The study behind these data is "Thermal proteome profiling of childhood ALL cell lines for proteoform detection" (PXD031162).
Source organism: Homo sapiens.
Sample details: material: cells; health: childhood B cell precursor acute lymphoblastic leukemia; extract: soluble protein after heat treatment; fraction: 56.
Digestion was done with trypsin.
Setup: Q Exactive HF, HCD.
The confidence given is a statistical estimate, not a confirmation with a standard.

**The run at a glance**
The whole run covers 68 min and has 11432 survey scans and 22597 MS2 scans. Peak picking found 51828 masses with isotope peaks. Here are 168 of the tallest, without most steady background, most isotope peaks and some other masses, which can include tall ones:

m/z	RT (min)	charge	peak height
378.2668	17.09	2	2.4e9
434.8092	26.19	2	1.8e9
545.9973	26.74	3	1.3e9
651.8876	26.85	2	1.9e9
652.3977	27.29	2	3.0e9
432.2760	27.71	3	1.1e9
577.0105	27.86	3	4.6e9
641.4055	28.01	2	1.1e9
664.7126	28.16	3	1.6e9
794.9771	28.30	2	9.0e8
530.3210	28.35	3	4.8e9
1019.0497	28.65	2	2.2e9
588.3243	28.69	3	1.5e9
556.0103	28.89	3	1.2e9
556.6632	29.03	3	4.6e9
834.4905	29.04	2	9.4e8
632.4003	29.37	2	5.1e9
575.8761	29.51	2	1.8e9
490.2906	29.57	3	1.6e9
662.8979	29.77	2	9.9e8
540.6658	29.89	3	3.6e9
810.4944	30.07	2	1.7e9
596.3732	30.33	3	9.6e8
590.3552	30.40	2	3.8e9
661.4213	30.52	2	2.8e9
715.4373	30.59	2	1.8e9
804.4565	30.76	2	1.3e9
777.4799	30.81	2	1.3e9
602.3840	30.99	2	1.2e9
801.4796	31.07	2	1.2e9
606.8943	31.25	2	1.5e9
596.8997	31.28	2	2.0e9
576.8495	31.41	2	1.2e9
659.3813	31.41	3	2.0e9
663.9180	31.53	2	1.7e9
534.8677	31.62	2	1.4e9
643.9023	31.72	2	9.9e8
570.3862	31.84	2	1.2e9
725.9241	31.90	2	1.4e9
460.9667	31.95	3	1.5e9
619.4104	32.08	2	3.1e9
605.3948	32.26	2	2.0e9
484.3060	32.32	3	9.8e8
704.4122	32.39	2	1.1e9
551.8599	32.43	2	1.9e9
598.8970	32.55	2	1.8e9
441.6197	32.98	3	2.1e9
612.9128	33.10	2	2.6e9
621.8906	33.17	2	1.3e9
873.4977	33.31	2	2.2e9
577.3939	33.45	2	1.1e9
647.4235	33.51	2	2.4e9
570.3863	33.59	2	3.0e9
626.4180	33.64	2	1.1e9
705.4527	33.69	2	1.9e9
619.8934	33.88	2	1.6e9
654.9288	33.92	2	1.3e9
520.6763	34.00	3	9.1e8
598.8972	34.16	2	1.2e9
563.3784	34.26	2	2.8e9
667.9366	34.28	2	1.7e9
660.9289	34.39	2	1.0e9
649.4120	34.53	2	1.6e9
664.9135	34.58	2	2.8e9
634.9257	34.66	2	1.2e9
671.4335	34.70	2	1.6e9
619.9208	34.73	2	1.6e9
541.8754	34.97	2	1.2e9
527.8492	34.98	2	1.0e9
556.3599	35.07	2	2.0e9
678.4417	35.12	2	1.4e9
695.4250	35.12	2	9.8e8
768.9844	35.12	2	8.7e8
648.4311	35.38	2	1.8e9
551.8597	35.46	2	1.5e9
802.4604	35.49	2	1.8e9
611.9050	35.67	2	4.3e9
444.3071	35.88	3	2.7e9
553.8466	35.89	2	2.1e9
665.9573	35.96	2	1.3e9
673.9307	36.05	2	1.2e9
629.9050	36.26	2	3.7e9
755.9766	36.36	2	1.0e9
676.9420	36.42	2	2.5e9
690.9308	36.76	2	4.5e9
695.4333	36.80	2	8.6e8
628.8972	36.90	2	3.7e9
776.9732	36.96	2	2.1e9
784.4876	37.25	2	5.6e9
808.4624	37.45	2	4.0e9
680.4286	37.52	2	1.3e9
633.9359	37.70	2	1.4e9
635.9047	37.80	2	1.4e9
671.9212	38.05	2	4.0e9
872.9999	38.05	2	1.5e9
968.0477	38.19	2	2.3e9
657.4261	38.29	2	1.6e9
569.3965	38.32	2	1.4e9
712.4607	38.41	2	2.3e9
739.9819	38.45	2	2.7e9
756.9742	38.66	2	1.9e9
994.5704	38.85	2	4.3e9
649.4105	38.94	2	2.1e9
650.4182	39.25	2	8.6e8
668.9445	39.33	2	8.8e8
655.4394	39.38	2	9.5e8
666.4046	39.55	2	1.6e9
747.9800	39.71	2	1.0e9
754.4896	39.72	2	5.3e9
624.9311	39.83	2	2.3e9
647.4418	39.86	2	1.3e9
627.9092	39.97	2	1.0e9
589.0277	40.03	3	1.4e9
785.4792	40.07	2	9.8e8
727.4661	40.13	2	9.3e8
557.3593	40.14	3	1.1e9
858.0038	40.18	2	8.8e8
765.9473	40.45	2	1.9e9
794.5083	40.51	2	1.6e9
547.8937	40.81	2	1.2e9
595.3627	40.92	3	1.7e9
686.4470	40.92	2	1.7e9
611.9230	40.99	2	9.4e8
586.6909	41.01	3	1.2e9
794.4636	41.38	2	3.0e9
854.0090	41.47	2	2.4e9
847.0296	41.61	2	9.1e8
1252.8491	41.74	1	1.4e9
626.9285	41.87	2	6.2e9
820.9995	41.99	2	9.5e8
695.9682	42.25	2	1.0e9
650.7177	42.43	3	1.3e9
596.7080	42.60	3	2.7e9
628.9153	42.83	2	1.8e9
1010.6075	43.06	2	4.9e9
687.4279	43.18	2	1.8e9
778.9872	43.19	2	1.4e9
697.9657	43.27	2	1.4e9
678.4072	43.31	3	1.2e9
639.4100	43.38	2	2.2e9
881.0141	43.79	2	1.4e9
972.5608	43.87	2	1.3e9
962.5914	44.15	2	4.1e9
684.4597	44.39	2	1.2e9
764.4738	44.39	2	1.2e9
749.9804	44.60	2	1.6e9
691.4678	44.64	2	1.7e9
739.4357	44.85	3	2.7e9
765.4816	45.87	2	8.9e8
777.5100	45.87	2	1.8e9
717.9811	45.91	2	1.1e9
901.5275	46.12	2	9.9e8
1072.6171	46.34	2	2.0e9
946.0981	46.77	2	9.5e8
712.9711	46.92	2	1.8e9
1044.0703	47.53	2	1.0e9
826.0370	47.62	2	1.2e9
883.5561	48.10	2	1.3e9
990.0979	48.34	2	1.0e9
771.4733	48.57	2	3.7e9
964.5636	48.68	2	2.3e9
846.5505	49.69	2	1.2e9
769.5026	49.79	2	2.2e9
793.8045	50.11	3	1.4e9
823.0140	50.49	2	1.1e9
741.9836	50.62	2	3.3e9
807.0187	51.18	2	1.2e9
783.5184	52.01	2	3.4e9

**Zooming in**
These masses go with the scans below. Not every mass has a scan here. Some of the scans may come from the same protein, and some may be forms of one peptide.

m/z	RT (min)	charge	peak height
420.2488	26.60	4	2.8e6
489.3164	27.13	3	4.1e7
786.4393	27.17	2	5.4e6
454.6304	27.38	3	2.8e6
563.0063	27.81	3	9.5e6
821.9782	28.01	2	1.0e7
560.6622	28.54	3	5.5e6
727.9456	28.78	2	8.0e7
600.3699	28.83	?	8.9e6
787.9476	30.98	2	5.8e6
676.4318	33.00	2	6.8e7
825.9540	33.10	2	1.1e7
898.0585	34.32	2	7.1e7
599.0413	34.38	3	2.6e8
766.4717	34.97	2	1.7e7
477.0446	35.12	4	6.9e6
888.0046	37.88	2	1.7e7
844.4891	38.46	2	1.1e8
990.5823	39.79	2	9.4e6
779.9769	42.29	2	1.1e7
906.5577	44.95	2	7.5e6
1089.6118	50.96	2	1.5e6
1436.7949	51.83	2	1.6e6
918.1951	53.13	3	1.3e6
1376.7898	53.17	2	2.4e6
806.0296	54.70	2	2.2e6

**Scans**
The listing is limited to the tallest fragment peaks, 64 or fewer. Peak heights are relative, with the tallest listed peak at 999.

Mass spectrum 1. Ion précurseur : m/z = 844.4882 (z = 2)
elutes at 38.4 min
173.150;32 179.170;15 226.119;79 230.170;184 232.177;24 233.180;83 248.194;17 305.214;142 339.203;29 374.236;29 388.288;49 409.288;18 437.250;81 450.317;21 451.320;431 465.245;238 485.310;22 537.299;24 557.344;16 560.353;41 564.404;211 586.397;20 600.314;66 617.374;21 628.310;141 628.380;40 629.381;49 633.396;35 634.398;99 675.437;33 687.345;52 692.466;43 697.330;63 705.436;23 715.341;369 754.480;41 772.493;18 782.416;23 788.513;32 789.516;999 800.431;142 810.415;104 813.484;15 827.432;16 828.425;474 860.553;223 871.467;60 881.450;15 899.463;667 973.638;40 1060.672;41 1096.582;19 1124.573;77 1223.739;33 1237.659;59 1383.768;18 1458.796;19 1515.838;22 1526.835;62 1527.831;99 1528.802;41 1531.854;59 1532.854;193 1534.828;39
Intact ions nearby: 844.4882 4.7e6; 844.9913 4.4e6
Rank 1: [TMTpro]-C[Carbamidomethyl]YSLAPQIK[TMTpro] [confident, 99%]
Source protein: Argininosuccinate synthase (ASS1, P00966)
Marked peaks:
- 451.320: y1
- 564.404: y2
- 692.466: y3
- 789.516: y4
- 860.553: y5
- 973.638: y6
- 1060.672: y7
- 1223.739: y8
- 465.245: b1
- 628.310: b2
- 715.341: b3
- 828.425: b4
- 899.463: b5
- 1124.573: b7
- 1237.659: b8
- 675.437: y3-NH3
- 772.493: y4-NH3
- 697.330: b3-H2O
- 810.415: b4-H2O
- 881.450: b5-H2O
- 437.250: a1
- 600.314: a2
- 687.345: a3
- 800.431: a4
- 871.467: a5
- 1096.582: a7
- 226.119: internal PQ
- 339.203: internal PQI
- 305.214: cleaved tag

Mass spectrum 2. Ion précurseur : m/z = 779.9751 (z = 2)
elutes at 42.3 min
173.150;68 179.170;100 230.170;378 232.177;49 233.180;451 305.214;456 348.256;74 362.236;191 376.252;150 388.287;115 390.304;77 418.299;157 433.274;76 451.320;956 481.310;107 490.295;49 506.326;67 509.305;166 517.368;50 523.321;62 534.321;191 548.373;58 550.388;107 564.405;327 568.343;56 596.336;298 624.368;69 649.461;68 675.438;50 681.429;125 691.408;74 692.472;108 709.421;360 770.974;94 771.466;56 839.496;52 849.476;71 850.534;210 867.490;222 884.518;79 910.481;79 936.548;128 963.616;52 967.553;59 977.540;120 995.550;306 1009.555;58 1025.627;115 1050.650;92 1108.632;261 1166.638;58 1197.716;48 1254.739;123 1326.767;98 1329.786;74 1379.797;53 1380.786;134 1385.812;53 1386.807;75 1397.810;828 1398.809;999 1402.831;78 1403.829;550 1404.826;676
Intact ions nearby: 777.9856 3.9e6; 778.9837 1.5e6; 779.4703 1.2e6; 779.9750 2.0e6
Rank 1: [TMTpro]-GFSLASQLK[TMTpro] [confident, 99%]
Source protein: Unconventional myosin-XVIIIa (MYO18A, Q92614)
Marked peaks:
- 451.320: y1
- 564.405: y2
- 850.534: y5
- 963.616: y6
- 1050.650: y7
- 1197.716: y8
- 362.236: b1
- 509.305: b2
- 596.336: b3
- 709.421: b4
- 867.490: b6
- 995.550: b7
- 1108.632: b8
- 675.438: y3-NH3
- 691.408: b4-H2O
- 849.476: b6-H2O
- 977.540: b7-H2O
- 481.310: a2
- 568.343: a3
- 681.429: a4
- 839.496: a6
- 967.553: a7
- 770.974: parent-H2O++
- 771.466: parent-NH3++
- 305.214: cleaved tag

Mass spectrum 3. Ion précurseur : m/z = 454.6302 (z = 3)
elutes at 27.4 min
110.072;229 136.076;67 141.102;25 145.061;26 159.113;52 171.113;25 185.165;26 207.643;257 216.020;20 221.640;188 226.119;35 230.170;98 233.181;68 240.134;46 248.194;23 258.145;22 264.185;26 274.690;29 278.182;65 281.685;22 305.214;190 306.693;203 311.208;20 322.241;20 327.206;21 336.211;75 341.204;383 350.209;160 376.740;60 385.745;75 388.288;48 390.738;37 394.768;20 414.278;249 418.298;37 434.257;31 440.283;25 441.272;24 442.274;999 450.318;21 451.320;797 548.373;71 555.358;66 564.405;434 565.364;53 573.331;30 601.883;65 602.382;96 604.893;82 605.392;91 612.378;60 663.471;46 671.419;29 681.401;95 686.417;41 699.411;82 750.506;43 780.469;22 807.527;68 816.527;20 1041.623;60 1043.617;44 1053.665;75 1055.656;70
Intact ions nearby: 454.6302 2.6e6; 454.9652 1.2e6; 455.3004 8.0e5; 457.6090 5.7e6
Rank 1: [TMTpro]-HIGSVIK[TMTpro] [confident, 99%]
Source protein: BRCA2 and CDKN1A-interacting protein (BCCIP, Q9P287)
Marked peaks:
- 451.320: y1
- 564.405: y2
- 663.471: y3
- 750.506: y4
- 807.527: y5
- 442.274: b1
- 221.640: b1++
- 555.358: b2
- 278.182: b2++
- 612.378: b3
- 306.693: b3++
- 699.411: b4
- 350.209: b4++
- 681.401: b4-H2O
- 341.204: b4-H2O++
- 780.469: b5-H2O
- 390.738: b5-H2O++
- 414.278: a1
- 671.419: a4
- 145.061: internal GS
- 171.113: internal IG
- 240.134: internal IGS-H2O
- 258.145: internal IGS
- 110.072: Imm-H
- 305.214: cleaved tag

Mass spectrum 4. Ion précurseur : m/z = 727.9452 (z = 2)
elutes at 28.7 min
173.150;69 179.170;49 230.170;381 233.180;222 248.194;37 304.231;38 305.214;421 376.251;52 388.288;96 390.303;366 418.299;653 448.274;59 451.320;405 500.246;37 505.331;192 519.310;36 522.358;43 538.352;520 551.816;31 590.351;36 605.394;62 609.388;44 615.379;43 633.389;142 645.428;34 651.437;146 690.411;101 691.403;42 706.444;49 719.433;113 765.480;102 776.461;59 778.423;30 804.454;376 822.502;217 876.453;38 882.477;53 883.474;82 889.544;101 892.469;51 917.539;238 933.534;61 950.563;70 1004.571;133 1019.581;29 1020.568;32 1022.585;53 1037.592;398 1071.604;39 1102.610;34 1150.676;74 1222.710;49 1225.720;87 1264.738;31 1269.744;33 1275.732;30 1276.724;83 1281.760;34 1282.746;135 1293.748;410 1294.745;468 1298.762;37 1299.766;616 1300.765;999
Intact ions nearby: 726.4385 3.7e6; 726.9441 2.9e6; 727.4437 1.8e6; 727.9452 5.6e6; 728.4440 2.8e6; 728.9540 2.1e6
Rank 1: [TMTpro]-ISQGNISK[TMTpro] [confident, 99%]
Source protein: Signal recognition particle subunit SRP72 (SRP72, O76094)
Marked peaks:
- 451.320: y1
- 538.352: y2
- 651.437: y3
- 765.480: y4
- 822.502: y5
- 950.563: y6
- 1037.592: y7
- 418.299: b1
- 505.331: b2
- 633.389: b3
- 690.411: b4
- 804.454: b5
- 917.539: b6
- 1004.571: b7
- 933.534: y6-NH3
- 1019.581: y7-H2O
- 1020.568: y7-NH3
- 615.379: b3-H2O
- 390.303: a1
- 605.394: a3
- 776.461: a5
- 889.544: a6
- 719.433: parent-NH3++
- 305.214: cleaved tag

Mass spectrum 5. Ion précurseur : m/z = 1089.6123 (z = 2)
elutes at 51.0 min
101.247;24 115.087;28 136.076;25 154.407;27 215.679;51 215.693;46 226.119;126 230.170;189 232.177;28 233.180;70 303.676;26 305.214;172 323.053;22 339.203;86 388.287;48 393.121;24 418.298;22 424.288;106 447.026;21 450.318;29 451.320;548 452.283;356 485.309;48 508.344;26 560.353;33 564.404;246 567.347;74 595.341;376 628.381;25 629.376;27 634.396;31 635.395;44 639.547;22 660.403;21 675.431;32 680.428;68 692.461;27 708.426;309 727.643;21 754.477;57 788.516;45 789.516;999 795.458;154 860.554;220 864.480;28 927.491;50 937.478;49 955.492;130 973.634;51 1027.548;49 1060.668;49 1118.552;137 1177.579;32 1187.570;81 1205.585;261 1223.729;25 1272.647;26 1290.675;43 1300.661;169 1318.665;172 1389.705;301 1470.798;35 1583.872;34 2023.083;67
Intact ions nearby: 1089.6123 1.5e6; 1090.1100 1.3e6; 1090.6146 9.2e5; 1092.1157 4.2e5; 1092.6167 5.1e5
Compared with scan 1, this peptide measures about 490.25 Da heavier. Shared peaks include scan 1's y1, y2, y3, y4, y5, y6, y7 and y8. Shifted by that mass: scan 1's b1 to 955.492 (b5 here), b2 to 1118.552 (b6 here), b3 to 1205.585 (b7 here), b4 to 1318.665 (b8 here), b5 to 1389.705 (b9 here).
Rank 1: [TMTpro]-FE[Methyl]LSC[Carbamidomethyl]YSLAPQIK[TMTpro] [probable, 90%]
Source protein: Argininosuccinate synthase (ASS1, P00966)
Marked peaks:
- 451.320: y1
- 564.404: y2
- 692.461: y3
- 789.516: y4
- 860.554: y5
- 973.634: y6
- 1060.668: y7
- 1223.729: y8
- 1470.798: y10
- 1583.872: y11
- 452.283: b1
- 595.341: b2
- 708.426: b3
- 795.458: b4
- 955.492: b5
- 1118.552: b6
- 1205.585: b7
- 1318.665: b8
- 1389.705: b9
- 675.431: y3-NH3
- 937.478: b5-H2O
- 1187.570: b7-H2O
- 1300.661: b8-H2O
- 424.288: a1
- 567.347: a2
- 680.428: a3
- 927.491: a5
- 1290.675: a8
- 226.119: internal PQ
- 339.203: internal PQI
- 136.076: Imm-Y
- 305.214: cleaved tag

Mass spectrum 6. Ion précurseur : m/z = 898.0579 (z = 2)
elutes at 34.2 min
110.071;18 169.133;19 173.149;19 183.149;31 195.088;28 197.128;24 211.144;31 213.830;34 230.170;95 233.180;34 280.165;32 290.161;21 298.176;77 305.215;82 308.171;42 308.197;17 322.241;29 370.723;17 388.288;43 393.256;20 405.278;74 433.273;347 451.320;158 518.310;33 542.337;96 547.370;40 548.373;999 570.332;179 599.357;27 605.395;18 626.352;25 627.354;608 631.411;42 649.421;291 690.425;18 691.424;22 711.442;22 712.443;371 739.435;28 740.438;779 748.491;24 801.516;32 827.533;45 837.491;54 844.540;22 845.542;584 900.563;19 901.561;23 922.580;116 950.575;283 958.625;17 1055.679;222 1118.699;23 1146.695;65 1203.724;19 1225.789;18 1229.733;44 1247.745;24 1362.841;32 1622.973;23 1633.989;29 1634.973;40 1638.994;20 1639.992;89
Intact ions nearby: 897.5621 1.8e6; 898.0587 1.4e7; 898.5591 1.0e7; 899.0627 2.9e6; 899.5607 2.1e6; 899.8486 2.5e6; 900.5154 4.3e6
Rank 1: [TMTpro]-QHGIPIPVTPK[TMTpro] [confident, 99%]
Source protein: Argininosuccinate synthase (ASS1, P00966)
Marked peaks:
- 451.320: y1
- 548.373: y2
- 649.421: y3
- 748.491: y4
- 845.542: y5
- 958.625: y6
- 1055.679: y7
- 1225.789: y9
- 1362.841: y10
- 433.273: b1
- 570.332: b2
- 627.354: b3
- 740.438: b4
- 837.491: b5
- 950.575: b6
- 1146.695: b8
- 1247.745: b9
- 631.411: y3-H2O
- 827.533: y5-H2O
- 1229.733: b9-H2O
- 405.278: a1
- 542.337: a2
- 599.357: a3
- 712.443: a4
- 922.580: a6
- 1118.699: a8
- 169.133: internal PV-CO
- 183.149: internal IP-CO
- 195.088: internal HG
- 197.128: internal PV
- 211.144: internal IP
- 280.165: internal PVT-H2O
- 298.176: internal PVT
- 308.171: internal HGI
- 308.197: internal PIP
- 110.071: Imm-H
- 305.215: cleaved tag

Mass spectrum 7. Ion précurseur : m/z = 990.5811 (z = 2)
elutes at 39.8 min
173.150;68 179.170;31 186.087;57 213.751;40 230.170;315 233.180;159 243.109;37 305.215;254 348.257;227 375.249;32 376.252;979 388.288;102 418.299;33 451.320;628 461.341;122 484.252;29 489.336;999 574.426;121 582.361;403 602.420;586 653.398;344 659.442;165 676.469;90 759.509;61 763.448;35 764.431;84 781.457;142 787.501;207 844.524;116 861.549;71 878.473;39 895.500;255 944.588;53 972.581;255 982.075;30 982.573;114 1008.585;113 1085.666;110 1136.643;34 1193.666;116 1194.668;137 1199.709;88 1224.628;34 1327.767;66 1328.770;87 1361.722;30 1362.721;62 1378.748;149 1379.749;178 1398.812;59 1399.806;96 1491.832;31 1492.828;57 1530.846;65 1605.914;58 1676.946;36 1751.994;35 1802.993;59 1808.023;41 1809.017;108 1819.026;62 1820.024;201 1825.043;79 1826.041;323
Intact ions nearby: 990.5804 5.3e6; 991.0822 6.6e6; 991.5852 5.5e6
Rank 1: [TMTpro]-ALIGQGQLNQAMK[TMTpro] [confident, 99%]
Source protein: Signal recognition particle subunit SRP72 (SRP72, O76094)
Marked peaks:
- 451.320: y1
- 582.361: y2
- 653.398: y3
- 781.457: y4
- 895.500: y5
- 1008.585: y6
- 1136.643: y7
- 1193.666: y8
- 1378.748: y10
- 1491.832: y11
- 376.252: b1
- 489.336: b2
- 602.420: b3
- 659.442: b4
- 787.501: b5
- 844.524: b6
- 972.581: b7
- 1085.666: b8
- 1199.709: b9
- 1327.767: b10
- 1398.812: b11
- 763.448: y4-H2O
- 764.431: y4-NH3
- 878.473: y5-NH3
- 1361.722: y10-NH3
- 348.257: a1
- 461.341: a2
- 574.426: a3
- 759.509: a5
- 944.588: a7
- 982.075: parent-NH3++
- 186.087: internal GQ
- 243.109: internal NQ
- 484.252: internal QLNQ
- 305.215: cleaved tag
- 1194.668: y8 13C
- 1328.770: b10 13C
- 1379.749: y10 13C
- 1399.806: b11 13C

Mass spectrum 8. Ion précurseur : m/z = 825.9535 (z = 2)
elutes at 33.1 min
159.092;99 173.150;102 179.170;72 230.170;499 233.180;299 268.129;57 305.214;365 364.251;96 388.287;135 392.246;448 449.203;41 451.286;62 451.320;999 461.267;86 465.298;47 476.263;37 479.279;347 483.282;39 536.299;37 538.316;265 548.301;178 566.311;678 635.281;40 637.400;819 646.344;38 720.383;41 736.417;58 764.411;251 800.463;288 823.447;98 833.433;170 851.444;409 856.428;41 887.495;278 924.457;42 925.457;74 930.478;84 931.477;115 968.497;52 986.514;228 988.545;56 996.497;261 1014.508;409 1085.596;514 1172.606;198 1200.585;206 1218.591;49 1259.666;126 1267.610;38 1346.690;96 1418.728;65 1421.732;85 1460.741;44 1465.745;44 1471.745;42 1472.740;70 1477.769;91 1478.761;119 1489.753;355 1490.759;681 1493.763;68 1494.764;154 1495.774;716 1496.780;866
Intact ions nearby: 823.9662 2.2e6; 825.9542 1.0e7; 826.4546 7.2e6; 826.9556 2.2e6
Rank 1: [TMTpro]-SSSPTSYWK[TMTpro] [confident, 99%]
Source protein: Unconventional myosin-XVIIIa (MYO18A, Q92614)
Marked peaks:
- 451.320: y1
- 637.400: y2
- 800.463: y3
- 887.495: y4
- 988.545: y5
- 1085.596: y6
- 1259.666: y8
- 392.246: b1
- 479.279: b2
- 566.311: b3
- 764.411: b5
- 851.444: b6
- 1014.508: b7
- 1200.585: b8
- 461.267: b2-H2O
- 548.301: b3-H2O
- 833.433: b6-H2O
- 996.497: b7-H2O
- 364.251: a1
- 451.286: a2
- 538.316: a3
- 736.417: a5
- 823.447: a6
- 986.514: a7
- 449.203: internal PTSY
- 635.281: internal PTSYW
- 159.092: Imm-W
- 305.214: cleaved tag

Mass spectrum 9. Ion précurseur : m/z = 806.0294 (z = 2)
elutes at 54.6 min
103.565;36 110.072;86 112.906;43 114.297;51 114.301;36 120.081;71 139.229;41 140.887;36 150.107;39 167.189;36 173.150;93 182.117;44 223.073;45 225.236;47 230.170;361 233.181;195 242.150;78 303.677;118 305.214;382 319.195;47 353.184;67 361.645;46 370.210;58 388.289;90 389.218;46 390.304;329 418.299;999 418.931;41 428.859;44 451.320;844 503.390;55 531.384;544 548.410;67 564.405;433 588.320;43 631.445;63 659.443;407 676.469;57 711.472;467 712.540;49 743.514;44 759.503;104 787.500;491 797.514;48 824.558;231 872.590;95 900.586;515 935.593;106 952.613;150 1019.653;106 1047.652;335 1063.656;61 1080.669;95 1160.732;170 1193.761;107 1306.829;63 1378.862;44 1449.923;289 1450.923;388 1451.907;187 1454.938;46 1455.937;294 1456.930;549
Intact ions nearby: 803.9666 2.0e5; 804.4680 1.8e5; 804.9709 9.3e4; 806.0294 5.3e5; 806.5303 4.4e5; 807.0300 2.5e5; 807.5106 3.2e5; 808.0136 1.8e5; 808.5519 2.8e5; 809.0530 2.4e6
Rank 1: [TMTpro]-LLQQLFLK[TMTpro] [confident, 99%]
Source protein: BRCA2 and CDKN1A-interacting protein (BCCIP, Q9P287)
Marked peaks:
- 451.320: y1
- 564.405: y2
- 711.472: y3
- 824.558: y4
- 952.613: y5
- 1080.669: y6
- 1193.761: y7
- 418.299: b1
- 531.384: b2
- 659.443: b3
- 787.500: b4
- 900.586: b5
- 1047.652: b6
- 1160.732: b7
- 935.593: y5-NH3
- 1063.656: y6-NH3
- 390.304: a1
- 503.390: a2
- 631.445: a3
- 759.503: a4
- 872.590: a5
- 1019.653: a6
- 797.514: parent-NH3++
- 242.150: internal LQ
- 370.210: internal LQQ
- 389.218: internal QLF
- 120.081: Imm-F
- 305.214: cleaved tag

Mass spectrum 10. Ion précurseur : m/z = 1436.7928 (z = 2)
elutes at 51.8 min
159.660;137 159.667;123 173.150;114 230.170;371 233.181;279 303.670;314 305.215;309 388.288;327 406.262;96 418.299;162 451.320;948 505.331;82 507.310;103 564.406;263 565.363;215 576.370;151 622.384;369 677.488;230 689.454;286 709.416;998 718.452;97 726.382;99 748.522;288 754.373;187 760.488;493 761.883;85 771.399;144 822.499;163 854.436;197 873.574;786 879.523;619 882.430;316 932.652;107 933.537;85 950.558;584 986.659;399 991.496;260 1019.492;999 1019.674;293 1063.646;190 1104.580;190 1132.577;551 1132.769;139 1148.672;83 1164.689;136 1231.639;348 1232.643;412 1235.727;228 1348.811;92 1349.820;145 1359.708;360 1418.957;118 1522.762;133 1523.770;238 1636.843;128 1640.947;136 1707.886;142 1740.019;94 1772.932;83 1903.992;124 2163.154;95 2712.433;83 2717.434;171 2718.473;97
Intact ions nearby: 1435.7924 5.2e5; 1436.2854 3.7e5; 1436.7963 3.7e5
Rank 1: [TMTpro]-TTSC[Carbamidomethyl]QHLVQYLATIAGISGNK[TMTpro] selected as M+2 [confident, 99%]
Source protein: Unconventional myosin-XVIIIa (MYO18A, Q92614)
Marked peaks:
- 451.320: y1
- 565.363: y2
- 622.384: y3
- 709.416: y4
- 822.499: y5
- 879.523: y6
- 950.558: y7
- 1063.646: y8
- 1164.689: y9
- 1235.727: y10
- 1348.811: y11
- 406.262: b1
- 507.310: b2
- 754.373: b4
- 882.430: b5
- 1019.492: b6
- 1132.577: b7
- 1231.639: b8
- 1359.708: b9
- 1522.762: b10
- 761.883: b10++
- 933.537: y7-NH3
- 1903.992: b14-NH3
- 726.382: a4
- 854.436: a5
- 991.496: a6
- 1104.580: a7
- 305.215: cleaved tag
- 1232.643: b8 13C
- 1349.820: y11 13C
- 1523.770: b10 13C

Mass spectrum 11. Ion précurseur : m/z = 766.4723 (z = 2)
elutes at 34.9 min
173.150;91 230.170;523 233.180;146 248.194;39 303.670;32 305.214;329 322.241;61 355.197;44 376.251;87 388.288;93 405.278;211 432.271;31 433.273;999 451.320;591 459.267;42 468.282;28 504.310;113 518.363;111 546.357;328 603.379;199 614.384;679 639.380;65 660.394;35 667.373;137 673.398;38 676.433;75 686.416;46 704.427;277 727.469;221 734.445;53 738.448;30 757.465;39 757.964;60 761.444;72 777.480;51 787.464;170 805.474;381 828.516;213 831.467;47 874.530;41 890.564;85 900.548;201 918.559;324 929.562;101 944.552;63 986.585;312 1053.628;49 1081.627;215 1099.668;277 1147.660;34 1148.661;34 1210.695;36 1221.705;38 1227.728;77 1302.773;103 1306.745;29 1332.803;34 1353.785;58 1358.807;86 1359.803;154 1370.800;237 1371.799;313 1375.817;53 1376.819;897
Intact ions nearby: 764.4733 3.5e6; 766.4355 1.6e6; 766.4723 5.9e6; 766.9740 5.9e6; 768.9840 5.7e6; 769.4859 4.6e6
Rank 1: [TMTpro]-QVATTIYK[TMTpro] [likely, 75%]
Marked peaks:
- 451.320: y1
- 614.384: y2
- 727.469: y3
- 828.516: y4
- 929.562: y5
- 1099.668: y7
- 433.273: b1
- 603.379: b3
- 704.427: b4
- 805.474: b5
- 918.559: b6
- 1081.627: b7
- 686.416: b4-H2O
- 787.464: b5-H2O
- 900.548: b6-H2O
- 405.278: a1
- 676.433: a4
- 777.480: a5
- 890.564: a6
- 1053.628: a7
- 757.465: parent-H2O++
- 757.964: parent-NH3++
- 305.214: cleaved tag

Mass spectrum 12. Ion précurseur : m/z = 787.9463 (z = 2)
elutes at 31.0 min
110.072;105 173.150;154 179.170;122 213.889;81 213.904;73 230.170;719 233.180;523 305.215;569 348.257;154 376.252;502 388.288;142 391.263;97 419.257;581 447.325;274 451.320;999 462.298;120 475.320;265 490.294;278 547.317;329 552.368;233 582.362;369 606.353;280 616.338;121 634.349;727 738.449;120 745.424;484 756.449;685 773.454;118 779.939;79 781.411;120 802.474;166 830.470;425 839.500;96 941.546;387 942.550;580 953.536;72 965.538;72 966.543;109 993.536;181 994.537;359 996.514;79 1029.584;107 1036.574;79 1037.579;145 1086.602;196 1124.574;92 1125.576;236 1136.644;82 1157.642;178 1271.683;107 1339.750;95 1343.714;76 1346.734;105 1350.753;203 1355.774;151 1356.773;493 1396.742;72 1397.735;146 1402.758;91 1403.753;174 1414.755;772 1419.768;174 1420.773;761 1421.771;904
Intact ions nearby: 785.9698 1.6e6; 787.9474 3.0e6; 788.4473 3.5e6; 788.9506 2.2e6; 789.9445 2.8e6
Rank 1: [TMTpro]-NAGSPVYMK[TMTpro] [confident, 99%]
Source protein: Protein arginine methyltransferase NDUFAF7, mitochondrial (NDUFAF7, Q7L592)
Marked peaks:
- 451.320: y1
- 582.362: y2
- 745.424: y3
- 941.546: y5
- 419.257: b1
- 490.294: b2
- 547.317: b3
- 634.349: b4
- 830.470: b6
- 993.536: b7
- 1124.574: b8
- 616.338: b4-H2O
- 391.263: a1
- 462.298: a2
- 606.353: a4
- 802.474: a6
- 965.538: a7
- 305.215: cleaved tag

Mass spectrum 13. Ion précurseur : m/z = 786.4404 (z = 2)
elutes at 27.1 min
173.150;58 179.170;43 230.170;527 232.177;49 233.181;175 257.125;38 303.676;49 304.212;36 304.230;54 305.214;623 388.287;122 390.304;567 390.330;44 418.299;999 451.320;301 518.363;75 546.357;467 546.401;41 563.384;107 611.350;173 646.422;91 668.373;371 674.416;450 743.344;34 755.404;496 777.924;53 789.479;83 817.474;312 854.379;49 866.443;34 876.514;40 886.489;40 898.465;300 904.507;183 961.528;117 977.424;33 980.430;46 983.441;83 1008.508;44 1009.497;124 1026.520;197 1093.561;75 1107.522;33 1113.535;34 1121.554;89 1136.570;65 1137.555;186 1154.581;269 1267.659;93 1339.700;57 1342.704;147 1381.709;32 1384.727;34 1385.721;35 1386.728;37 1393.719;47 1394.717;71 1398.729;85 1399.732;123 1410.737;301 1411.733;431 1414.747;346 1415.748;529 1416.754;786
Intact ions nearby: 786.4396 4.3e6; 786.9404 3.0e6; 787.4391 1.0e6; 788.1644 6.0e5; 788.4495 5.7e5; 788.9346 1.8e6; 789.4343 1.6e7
Rank 1: [TMTpro]-IQQE[Methyl]SGC[Carbamidomethyl]K[TMTpro] [probable, 90%]
Source protein: Far upstream element-binding protein 1 (FUBP1, Q96AE4)
Marked peaks:
- 451.320: y1
- 611.350: y2
- 668.373: y3
- 755.404: y4
- 898.465: y5
- 1026.520: y6
- 1154.581: y7
- 418.299: b1
- 546.357: b2
- 674.416: b3
- 817.474: b4
- 904.507: b5
- 961.528: b6
- 1121.554: b7
- 1008.508: y6-H2O
- 1009.497: y6-NH3
- 1136.570: y7-H2O
- 1137.555: y7-NH3
- 886.489: b5-H2O
- 390.304: a1
- 518.363: a2
- 646.422: a3
- 789.479: a4
- 876.514: a5
- 1093.561: a7
- 777.924: parent-NH3++
- 257.125: internal QQ
- 305.214: cleaved tag

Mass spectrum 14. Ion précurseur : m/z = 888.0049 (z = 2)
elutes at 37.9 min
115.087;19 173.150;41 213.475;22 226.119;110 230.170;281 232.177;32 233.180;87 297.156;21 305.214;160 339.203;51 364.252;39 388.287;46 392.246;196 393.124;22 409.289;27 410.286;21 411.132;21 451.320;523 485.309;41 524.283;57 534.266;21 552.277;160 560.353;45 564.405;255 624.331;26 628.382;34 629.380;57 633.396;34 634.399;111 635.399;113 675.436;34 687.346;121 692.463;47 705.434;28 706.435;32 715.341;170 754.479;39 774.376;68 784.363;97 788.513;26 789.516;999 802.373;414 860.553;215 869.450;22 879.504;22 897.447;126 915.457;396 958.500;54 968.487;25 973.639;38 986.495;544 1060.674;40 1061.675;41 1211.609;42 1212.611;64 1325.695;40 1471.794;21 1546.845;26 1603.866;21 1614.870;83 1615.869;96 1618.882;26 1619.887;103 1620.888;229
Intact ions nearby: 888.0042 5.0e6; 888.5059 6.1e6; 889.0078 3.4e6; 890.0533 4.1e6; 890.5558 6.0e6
Relative to scan 1, this peptide measures about 87.03 Da heavier. Shared peaks include that scan's y1, y2, y3, y4, y5, y6 and y7. Moved by the same mass: scan 1's b1 to 552.277 (b2 here), b2 to 715.341 (b3 here), b3 to 802.373 (b4 here), b4 to 915.457 (b5 here), b5 to 986.495 (b6 here).
Rank 1: [TMTpro]-SC[Carbamidomethyl]YSLAPQIK[TMTpro] [confident, 99%]
Source protein: Argininosuccinate synthase (ASS1, P00966)
Marked peaks:
- 451.320: y1
- 564.405: y2
- 692.463: y3
- 789.516: y4
- 860.553: y5
- 973.639: y6
- 1060.674: y7
- 392.246: b1
- 552.277: b2
- 715.341: b3
- 802.373: b4
- 915.457: b5
- 986.495: b6
- 1211.609: b8
- 675.436: y3-NH3
- 534.266: b2-H2O
- 784.363: b4-H2O
- 897.447: b5-H2O
- 968.487: b6-H2O
- 364.252: a1
- 524.283: a2
- 687.346: a3
- 774.376: a4
- 958.500: a6
- 226.119: internal PQ
- 297.156: internal APQ
- 339.203: internal PQI
- 393.124: internal C[Carbamidomethyl]YS-H2O
- 411.132: internal C[Carbamidomethyl]YS
- 305.214: cleaved tag
- 1061.675: y7 13C

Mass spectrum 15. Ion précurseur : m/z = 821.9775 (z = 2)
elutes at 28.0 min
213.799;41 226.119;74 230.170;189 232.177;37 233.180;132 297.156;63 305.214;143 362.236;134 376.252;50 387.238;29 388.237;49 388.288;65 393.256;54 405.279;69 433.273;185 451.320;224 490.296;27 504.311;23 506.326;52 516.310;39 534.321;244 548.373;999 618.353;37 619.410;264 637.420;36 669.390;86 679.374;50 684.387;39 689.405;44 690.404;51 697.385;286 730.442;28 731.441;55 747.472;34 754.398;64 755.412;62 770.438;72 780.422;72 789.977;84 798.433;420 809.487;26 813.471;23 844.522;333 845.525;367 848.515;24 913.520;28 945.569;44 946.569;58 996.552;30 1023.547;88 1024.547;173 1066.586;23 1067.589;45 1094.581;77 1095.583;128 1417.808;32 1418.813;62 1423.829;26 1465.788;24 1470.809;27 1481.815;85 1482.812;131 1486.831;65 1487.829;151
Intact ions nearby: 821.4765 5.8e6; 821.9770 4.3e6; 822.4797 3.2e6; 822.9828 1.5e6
Rank 1: [TMTpro]-GATYTPQAPK[TMTpro] selected as M+1 [confident, 99%]
Source protein: Pleckstrin homology domain-containing family O member 1 (PLEKHO1, Q53GL0)
Marked peaks:
- 451.320: y1
- 548.373: y2
- 619.410: y3
- 747.472: y4
- 844.522: y5
- 945.569: y6
- 362.236: b1
- 433.273: b2
- 534.321: b3
- 697.385: b4
- 798.433: b5
- 1023.547: b7
- 1094.581: b8
- 730.442: y4-NH3
- 516.310: b3-H2O
- 679.374: b4-H2O
- 780.422: b5-H2O
- 405.279: a2
- 506.326: a3
- 669.390: a4
- 770.438: a5
- 1066.586: a8
- 226.119: internal PQ
- 297.156: internal PQA
- 305.214: cleaved tag
- 731.441: y4-NH3 13C
- 845.525: y5 13C
- 946.569: y6 13C
- 1024.547: b7 13C
- 1067.589: a8 13C
- 1095.583: b8 13C

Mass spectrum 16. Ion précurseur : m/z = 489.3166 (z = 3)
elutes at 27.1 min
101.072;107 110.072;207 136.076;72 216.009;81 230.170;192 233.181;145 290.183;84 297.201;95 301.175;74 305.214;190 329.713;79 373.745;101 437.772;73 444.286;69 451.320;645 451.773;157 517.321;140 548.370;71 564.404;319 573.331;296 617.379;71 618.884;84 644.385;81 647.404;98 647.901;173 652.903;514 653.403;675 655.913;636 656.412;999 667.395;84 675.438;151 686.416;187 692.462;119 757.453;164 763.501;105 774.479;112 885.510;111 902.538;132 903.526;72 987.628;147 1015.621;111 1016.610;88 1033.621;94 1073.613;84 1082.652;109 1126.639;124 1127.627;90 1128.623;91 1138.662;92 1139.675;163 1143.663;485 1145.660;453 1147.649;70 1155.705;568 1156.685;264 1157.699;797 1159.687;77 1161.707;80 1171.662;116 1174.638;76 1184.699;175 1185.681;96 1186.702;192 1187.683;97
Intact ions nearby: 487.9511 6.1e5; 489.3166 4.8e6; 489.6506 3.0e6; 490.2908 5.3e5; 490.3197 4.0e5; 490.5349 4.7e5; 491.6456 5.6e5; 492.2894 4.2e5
Rank 1: [TMTpro]-REIAQLK[TMTpro] [confident, 98%]
Source protein: Unconventional myosin-XVIIIa (MYO18A, Q92614) (or a close relative)
Marked peaks:
- 451.320: y1
- 564.404: y2
- 692.462: y3
- 763.501: y4
- 774.479: b4
- 902.538: b5
- 451.773: b5++
- 1015.621: b6
- 573.331: b2-NH3
- 686.416: b3-NH3
- 757.453: b4-NH3
- 885.510: b5-NH3
- 987.628: a6
- 101.072: Imm-Q
- 305.214: cleaved tag

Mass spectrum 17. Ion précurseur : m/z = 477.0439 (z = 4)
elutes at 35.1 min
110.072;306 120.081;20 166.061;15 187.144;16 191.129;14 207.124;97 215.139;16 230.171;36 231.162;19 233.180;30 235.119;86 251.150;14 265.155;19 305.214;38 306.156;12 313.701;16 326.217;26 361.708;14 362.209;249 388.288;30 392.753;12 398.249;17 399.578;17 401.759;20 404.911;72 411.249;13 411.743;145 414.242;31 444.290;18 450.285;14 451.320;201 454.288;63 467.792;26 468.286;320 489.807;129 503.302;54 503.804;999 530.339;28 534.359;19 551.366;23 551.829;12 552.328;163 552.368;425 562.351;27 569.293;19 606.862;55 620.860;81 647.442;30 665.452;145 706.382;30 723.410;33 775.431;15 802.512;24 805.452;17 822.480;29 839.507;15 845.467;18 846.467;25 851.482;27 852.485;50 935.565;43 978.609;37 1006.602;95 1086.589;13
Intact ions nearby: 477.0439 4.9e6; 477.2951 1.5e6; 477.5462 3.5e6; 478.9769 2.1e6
Rank 1: [TMTpro]-RFDVLAPHLTK[TMTpro] [confident, 99%]
Source protein: Unconventional myosin-XVIIIa (MYO18A, Q92614)
Marked peaks:
- 451.320: y1
- 552.368: y2
- 665.452: y3
- 802.512: y4
- 401.759: y4++
- 450.285: y5++
- 231.162: b1++
- 723.410: b3
- 362.209: b3++
- 822.480: b4
- 411.743: b4++
- 935.565: b5
- 468.286: b5++
- 1006.602: b6
- 503.804: b6++
- 552.328: b7++
- 620.860: b8++
- 414.242: b8+++
- 534.359: y2-H2O
- 647.442: y3-H2O
- 392.753: y4-H2O++
- 706.382: b3-NH3
- 805.452: b4-NH3
- 978.609: a6
- 187.144: internal LT-CO
- 207.124: internal PH-CO
- 215.139: internal LT
- 235.119: internal PH
- 251.150: internal HL
- 306.156: internal APH
- 110.072: Imm-H
- 120.081: Imm-F
- 305.214: cleaved tag

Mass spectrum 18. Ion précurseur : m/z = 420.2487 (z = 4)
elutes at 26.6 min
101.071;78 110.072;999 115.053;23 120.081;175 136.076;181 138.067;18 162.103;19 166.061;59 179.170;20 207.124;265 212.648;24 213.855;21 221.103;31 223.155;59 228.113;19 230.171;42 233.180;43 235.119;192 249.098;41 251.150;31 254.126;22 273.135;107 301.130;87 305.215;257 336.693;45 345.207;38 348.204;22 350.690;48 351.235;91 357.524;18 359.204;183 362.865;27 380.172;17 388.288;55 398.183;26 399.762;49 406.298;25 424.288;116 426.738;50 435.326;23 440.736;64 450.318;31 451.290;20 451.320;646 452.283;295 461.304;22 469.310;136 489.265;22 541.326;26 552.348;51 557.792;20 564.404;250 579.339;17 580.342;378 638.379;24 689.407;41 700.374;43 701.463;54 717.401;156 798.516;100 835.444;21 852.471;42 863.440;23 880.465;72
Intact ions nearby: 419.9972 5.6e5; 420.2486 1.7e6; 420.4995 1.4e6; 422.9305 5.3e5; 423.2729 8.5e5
Rank 1: [TMTpro]-FQHYPHIK[TMTpro] [confident, 99%]
Source protein: DDB1- and CUL4-associated factor 13 (DCAF13, Q9NV06)
Marked peaks:
- 451.320: y1
- 564.404: y2
- 701.463: y3
- 351.235: y3++
- 798.516: y4
- 399.762: y4++
- 452.283: b1
- 580.342: b2
- 717.401: b3
- 359.204: b3++
- 880.465: b4
- 440.736: b4++
- 489.265: b5++
- 557.792: b6++
- 700.374: b3-NH3
- 350.690: b3-NH3++
- 863.440: b4-NH3
- 424.288: a1
- 552.348: a2
- 689.407: a3
- 852.471: a4
- 207.124: internal PH-CO
- 223.155: internal HI-CO
- 235.119: internal PH
- 251.150: internal HI
- 273.135: internal HY-CO
- 301.130: internal HY
- 348.204: internal PHI
- 398.183: internal HYP
- 101.071: Imm-Q
- 110.072: Imm-H
- 120.081: Imm-F
- 136.076: Imm-Y
- 305.215: cleaved tag

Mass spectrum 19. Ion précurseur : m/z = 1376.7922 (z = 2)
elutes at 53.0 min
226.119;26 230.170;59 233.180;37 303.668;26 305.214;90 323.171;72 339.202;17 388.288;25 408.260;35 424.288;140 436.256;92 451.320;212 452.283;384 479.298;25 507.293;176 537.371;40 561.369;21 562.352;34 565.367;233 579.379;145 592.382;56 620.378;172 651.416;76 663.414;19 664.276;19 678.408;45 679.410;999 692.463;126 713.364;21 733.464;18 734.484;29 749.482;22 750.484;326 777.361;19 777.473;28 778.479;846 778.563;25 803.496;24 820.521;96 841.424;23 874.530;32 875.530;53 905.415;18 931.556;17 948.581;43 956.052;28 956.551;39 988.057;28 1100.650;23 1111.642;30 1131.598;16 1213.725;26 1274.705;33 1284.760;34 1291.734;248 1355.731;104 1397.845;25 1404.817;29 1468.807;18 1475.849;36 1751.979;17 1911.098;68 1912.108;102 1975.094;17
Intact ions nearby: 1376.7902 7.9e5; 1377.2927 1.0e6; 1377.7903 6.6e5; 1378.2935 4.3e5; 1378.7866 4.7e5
Rank 1: [TMTpro]-FINVPPQIALPM[Oxidation]YQQLQK[TMTpro] [confident, 99%]
Source protein: BRCA2 and CDKN1A-interacting protein (BCCIP, Q9P287)
Marked peaks:
- 451.320: y1
- 579.379: y2
- 692.463: y3
- 820.521: y4
- 948.581: y5
- 1111.642: y6
- 1355.731: y8
- 1468.807: y9
- 1975.094: y14
- 988.057: y14++
- 452.283: b1
- 565.367: b2
- 679.410: b3
- 778.479: b4
- 875.530: b5
- 1100.650: b7
- 1213.725: b8
- 1284.760: b9
- 1397.845: b10
- 561.369: y2-H2O
- 562.352: y2-NH3
- 803.496: y4-NH3
- 931.556: y5-NH3
- 1291.734: y8-CH4SO
- 1404.817: y9-CH4SO
- 1475.849: y10-CH4SO
- 1911.098: y14-CH4SO
- 956.052: y14-CH4SO++
- 424.288: a1
- 537.371: a2
- 651.416: a3
- 750.484: a4
- 226.119: internal PQ
- 323.171: internal PPQ
- 339.202: internal PQI
- 436.256: internal PPQI
- 507.293: internal PPQIA
- 620.378: internal PPQIAL
- 664.276: internal PM[Oxidation]YQQ
- 777.361: internal PM[Oxidation]YQQL
- 305.214: cleaved tag
- 956.551: y14-CH4SO++ 13C
- 1912.108: y14-CH4SO 13C

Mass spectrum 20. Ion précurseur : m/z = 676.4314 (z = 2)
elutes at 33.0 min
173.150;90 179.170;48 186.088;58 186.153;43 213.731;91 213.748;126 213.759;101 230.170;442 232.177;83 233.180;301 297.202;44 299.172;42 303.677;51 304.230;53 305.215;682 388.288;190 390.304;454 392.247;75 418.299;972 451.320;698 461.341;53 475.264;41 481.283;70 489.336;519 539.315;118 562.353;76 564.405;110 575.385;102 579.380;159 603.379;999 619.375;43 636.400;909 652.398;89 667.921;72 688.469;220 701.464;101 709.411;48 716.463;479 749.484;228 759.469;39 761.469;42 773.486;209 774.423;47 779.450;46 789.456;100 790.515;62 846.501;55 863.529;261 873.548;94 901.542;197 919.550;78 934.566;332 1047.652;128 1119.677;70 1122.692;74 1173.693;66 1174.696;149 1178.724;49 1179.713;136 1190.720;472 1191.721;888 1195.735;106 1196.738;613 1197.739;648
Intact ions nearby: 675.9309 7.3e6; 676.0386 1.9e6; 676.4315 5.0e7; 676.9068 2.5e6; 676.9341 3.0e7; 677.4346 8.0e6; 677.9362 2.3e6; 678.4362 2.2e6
Rank 1: [TMTpro]-LANIGQK[TMTpro] [confident, 99%]
Source protein: Argininosuccinate synthase (ASS1, P00966) (or a close relative)
Marked peaks:
- 451.320: y1
- 579.380: y2
- 636.400: y3
- 749.484: y4
- 863.529: y5
- 934.566: y6
- 418.299: b1
- 489.336: b2
- 603.379: b3
- 716.463: b4
- 773.486: b5
- 901.542: b6
- 562.353: y2-NH3
- 619.375: y3-NH3
- 846.501: y5-NH3
- 390.304: a1
- 461.341: a2
- 575.385: a3
- 688.469: a4
- 873.548: a6
- 667.921: parent-NH3++
- 186.088: internal AN
- 299.172: internal ANI
- 305.215: cleaved tag

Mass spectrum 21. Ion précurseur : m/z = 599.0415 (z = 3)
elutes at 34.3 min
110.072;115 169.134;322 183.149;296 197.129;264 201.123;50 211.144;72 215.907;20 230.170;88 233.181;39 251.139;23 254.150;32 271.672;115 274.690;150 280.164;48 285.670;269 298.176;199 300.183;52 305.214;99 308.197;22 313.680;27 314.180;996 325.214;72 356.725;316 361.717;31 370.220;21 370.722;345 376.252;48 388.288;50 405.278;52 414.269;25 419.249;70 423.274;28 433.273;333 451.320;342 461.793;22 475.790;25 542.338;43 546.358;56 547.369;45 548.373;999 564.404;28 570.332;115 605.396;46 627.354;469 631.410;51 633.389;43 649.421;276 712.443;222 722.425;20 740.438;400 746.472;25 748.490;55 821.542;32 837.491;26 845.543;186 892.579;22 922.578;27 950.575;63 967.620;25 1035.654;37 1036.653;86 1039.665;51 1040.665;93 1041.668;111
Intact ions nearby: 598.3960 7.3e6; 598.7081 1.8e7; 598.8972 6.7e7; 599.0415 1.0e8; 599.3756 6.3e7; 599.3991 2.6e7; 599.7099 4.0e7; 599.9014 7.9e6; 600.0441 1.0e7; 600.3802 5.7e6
The same neutral mass as scan 6, in a different charge state and at about the same time. The peaks in common include that scan's b4, b5, b6, y1, y2, y3, y4 and y5.
Rank 1: [TMTpro]-QHGIPIPVTPK[TMTpro] [confident, 99%]
Source protein: Argininosuccinate synthase (ASS1, P00966)
Marked peaks:
- 451.320: y1
- 548.373: y2
- 274.690: y2++
- 649.421: y3
- 325.214: y3++
- 748.490: y4
- 845.543: y5
- 423.274: y5++
- 433.273: b1
- 570.332: b2
- 285.670: b2++
- 627.354: b3
- 314.180: b3++
- 740.438: b4
- 370.722: b4++
- 837.491: b5
- 419.249: b5++
- 950.575: b6
- 475.790: b6++
- 631.410: y3-H2O
- 414.269: y5-H2O++
- 722.425: b4-H2O
- 361.717: b4-H2O++
- 405.278: a1
- 542.338: a2
- 712.443: a4
- 922.578: a6
- 169.134: internal PV-CO
- 183.149: internal IP-CO
- 197.129: internal PV
- 201.123: internal VT
- 211.144: internal IP
- 280.164: internal PVT-H2O
- 298.176: internal PVT
- 308.197: internal PIP
- 110.072: Imm-H
- 305.214: cleaved tag

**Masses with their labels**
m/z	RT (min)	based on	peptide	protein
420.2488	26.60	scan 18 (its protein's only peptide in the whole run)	[TMTpro]-FQHYPHIK[TMTpro]	DCAF13 (rests on one peptide)
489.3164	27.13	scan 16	[TMTpro]-REIAQLK[TMTpro]	MYO18A (or a close relative)
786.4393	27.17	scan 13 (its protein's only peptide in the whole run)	[TMTpro]-IQQE[Methyl]SGC[Carbamidomethyl]K[TMTpro]	FUBP1 (rests on one peptide)
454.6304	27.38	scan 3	[TMTpro]-HIGSVIK[TMTpro]	BCCIP
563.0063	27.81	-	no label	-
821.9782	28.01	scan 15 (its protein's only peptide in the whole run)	[TMTpro]-GATYTPQAPK[TMTpro] selected as M+1	PLEKHO1 (rests on one peptide)
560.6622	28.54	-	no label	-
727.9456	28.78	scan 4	[TMTpro]-ISQGNISK[TMTpro]	SRP72
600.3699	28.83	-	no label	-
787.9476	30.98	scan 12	[TMTpro]-NAGSPVYMK[TMTpro]	NDUFAF7
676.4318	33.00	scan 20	[TMTpro]-LANIGQK[TMTpro]	ASS1 (or a close relative)
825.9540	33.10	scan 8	[TMTpro]-SSSPTSYWK[TMTpro]	MYO18A
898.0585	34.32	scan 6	[TMTpro]-QHGIPIPVTPK[TMTpro]	ASS1
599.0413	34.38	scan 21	[TMTpro]-QHGIPIPVTPK[TMTpro]	ASS1
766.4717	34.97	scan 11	[TMTpro]-QVATTIYK[TMTpro] (uncertain)	-
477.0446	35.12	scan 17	[TMTpro]-RFDVLAPHLTK[TMTpro]	MYO18A
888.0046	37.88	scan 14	[TMTpro]-SC[Carbamidomethyl]YSLAPQIK[TMTpro]	ASS1
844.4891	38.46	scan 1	[TMTpro]-C[Carbamidomethyl]YSLAPQIK[TMTpro]	ASS1
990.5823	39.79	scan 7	[TMTpro]-ALIGQGQLNQAMK[TMTpro]	SRP72
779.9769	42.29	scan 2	[TMTpro]-GFSLASQLK[TMTpro]	MYO18A
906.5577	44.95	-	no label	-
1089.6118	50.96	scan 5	[TMTpro]-FE[Methyl]LSC[Carbamidomethyl]YSLAPQIK[TMTpro]	ASS1
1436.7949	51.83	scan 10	[TMTpro]-TTSC[Carbamidomethyl]QHLVQYLATIAGISGNK[TMTpro] selected as M+2	MYO18A
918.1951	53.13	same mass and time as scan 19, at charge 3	[TMTpro]-FINVPPQIALPM[Oxidation]YQQLQK[TMTpro]	BCCIP
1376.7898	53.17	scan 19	[TMTpro]-FINVPPQIALPM[Oxidation]YQQLQK[TMTpro]	BCCIP
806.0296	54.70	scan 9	[TMTpro]-LLQQLFLK[TMTpro]	BCCIP

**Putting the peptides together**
- Scans 1, 5, 6, 14, 20 and 21: 5 peptides of Argininosuccinate synthase (ASS1, P00966). These scans cover residues 35-41, 128-140 and 166-176 of its 412 residues. 1 of the peptides could also come from a close relative.
- Scans 2, 8, 10, 16 and 17: 5 peptides of Unconventional myosin-XVIIIa (MYO18A, Q92614). These scans cover residues 359-367, 505-525, 1124-1134, 1683-1689 and 2005-2013 of its 2054 residues. 1 of the peptides could also come from a close relative.
- Scans 3, 9 and 19: 3 peptides of BRCA2 and CDKN1A-interacting protein (BCCIP, Q9P287). These scans cover residues 77-84, 101-107 and 184-201 of its 314 residues.
- Scans 4 and 7: 2 peptides of Signal recognition particle subunit SRP72 (SRP72, O76094). These scans cover residues 185-197 and 384-391 of its 671 residues.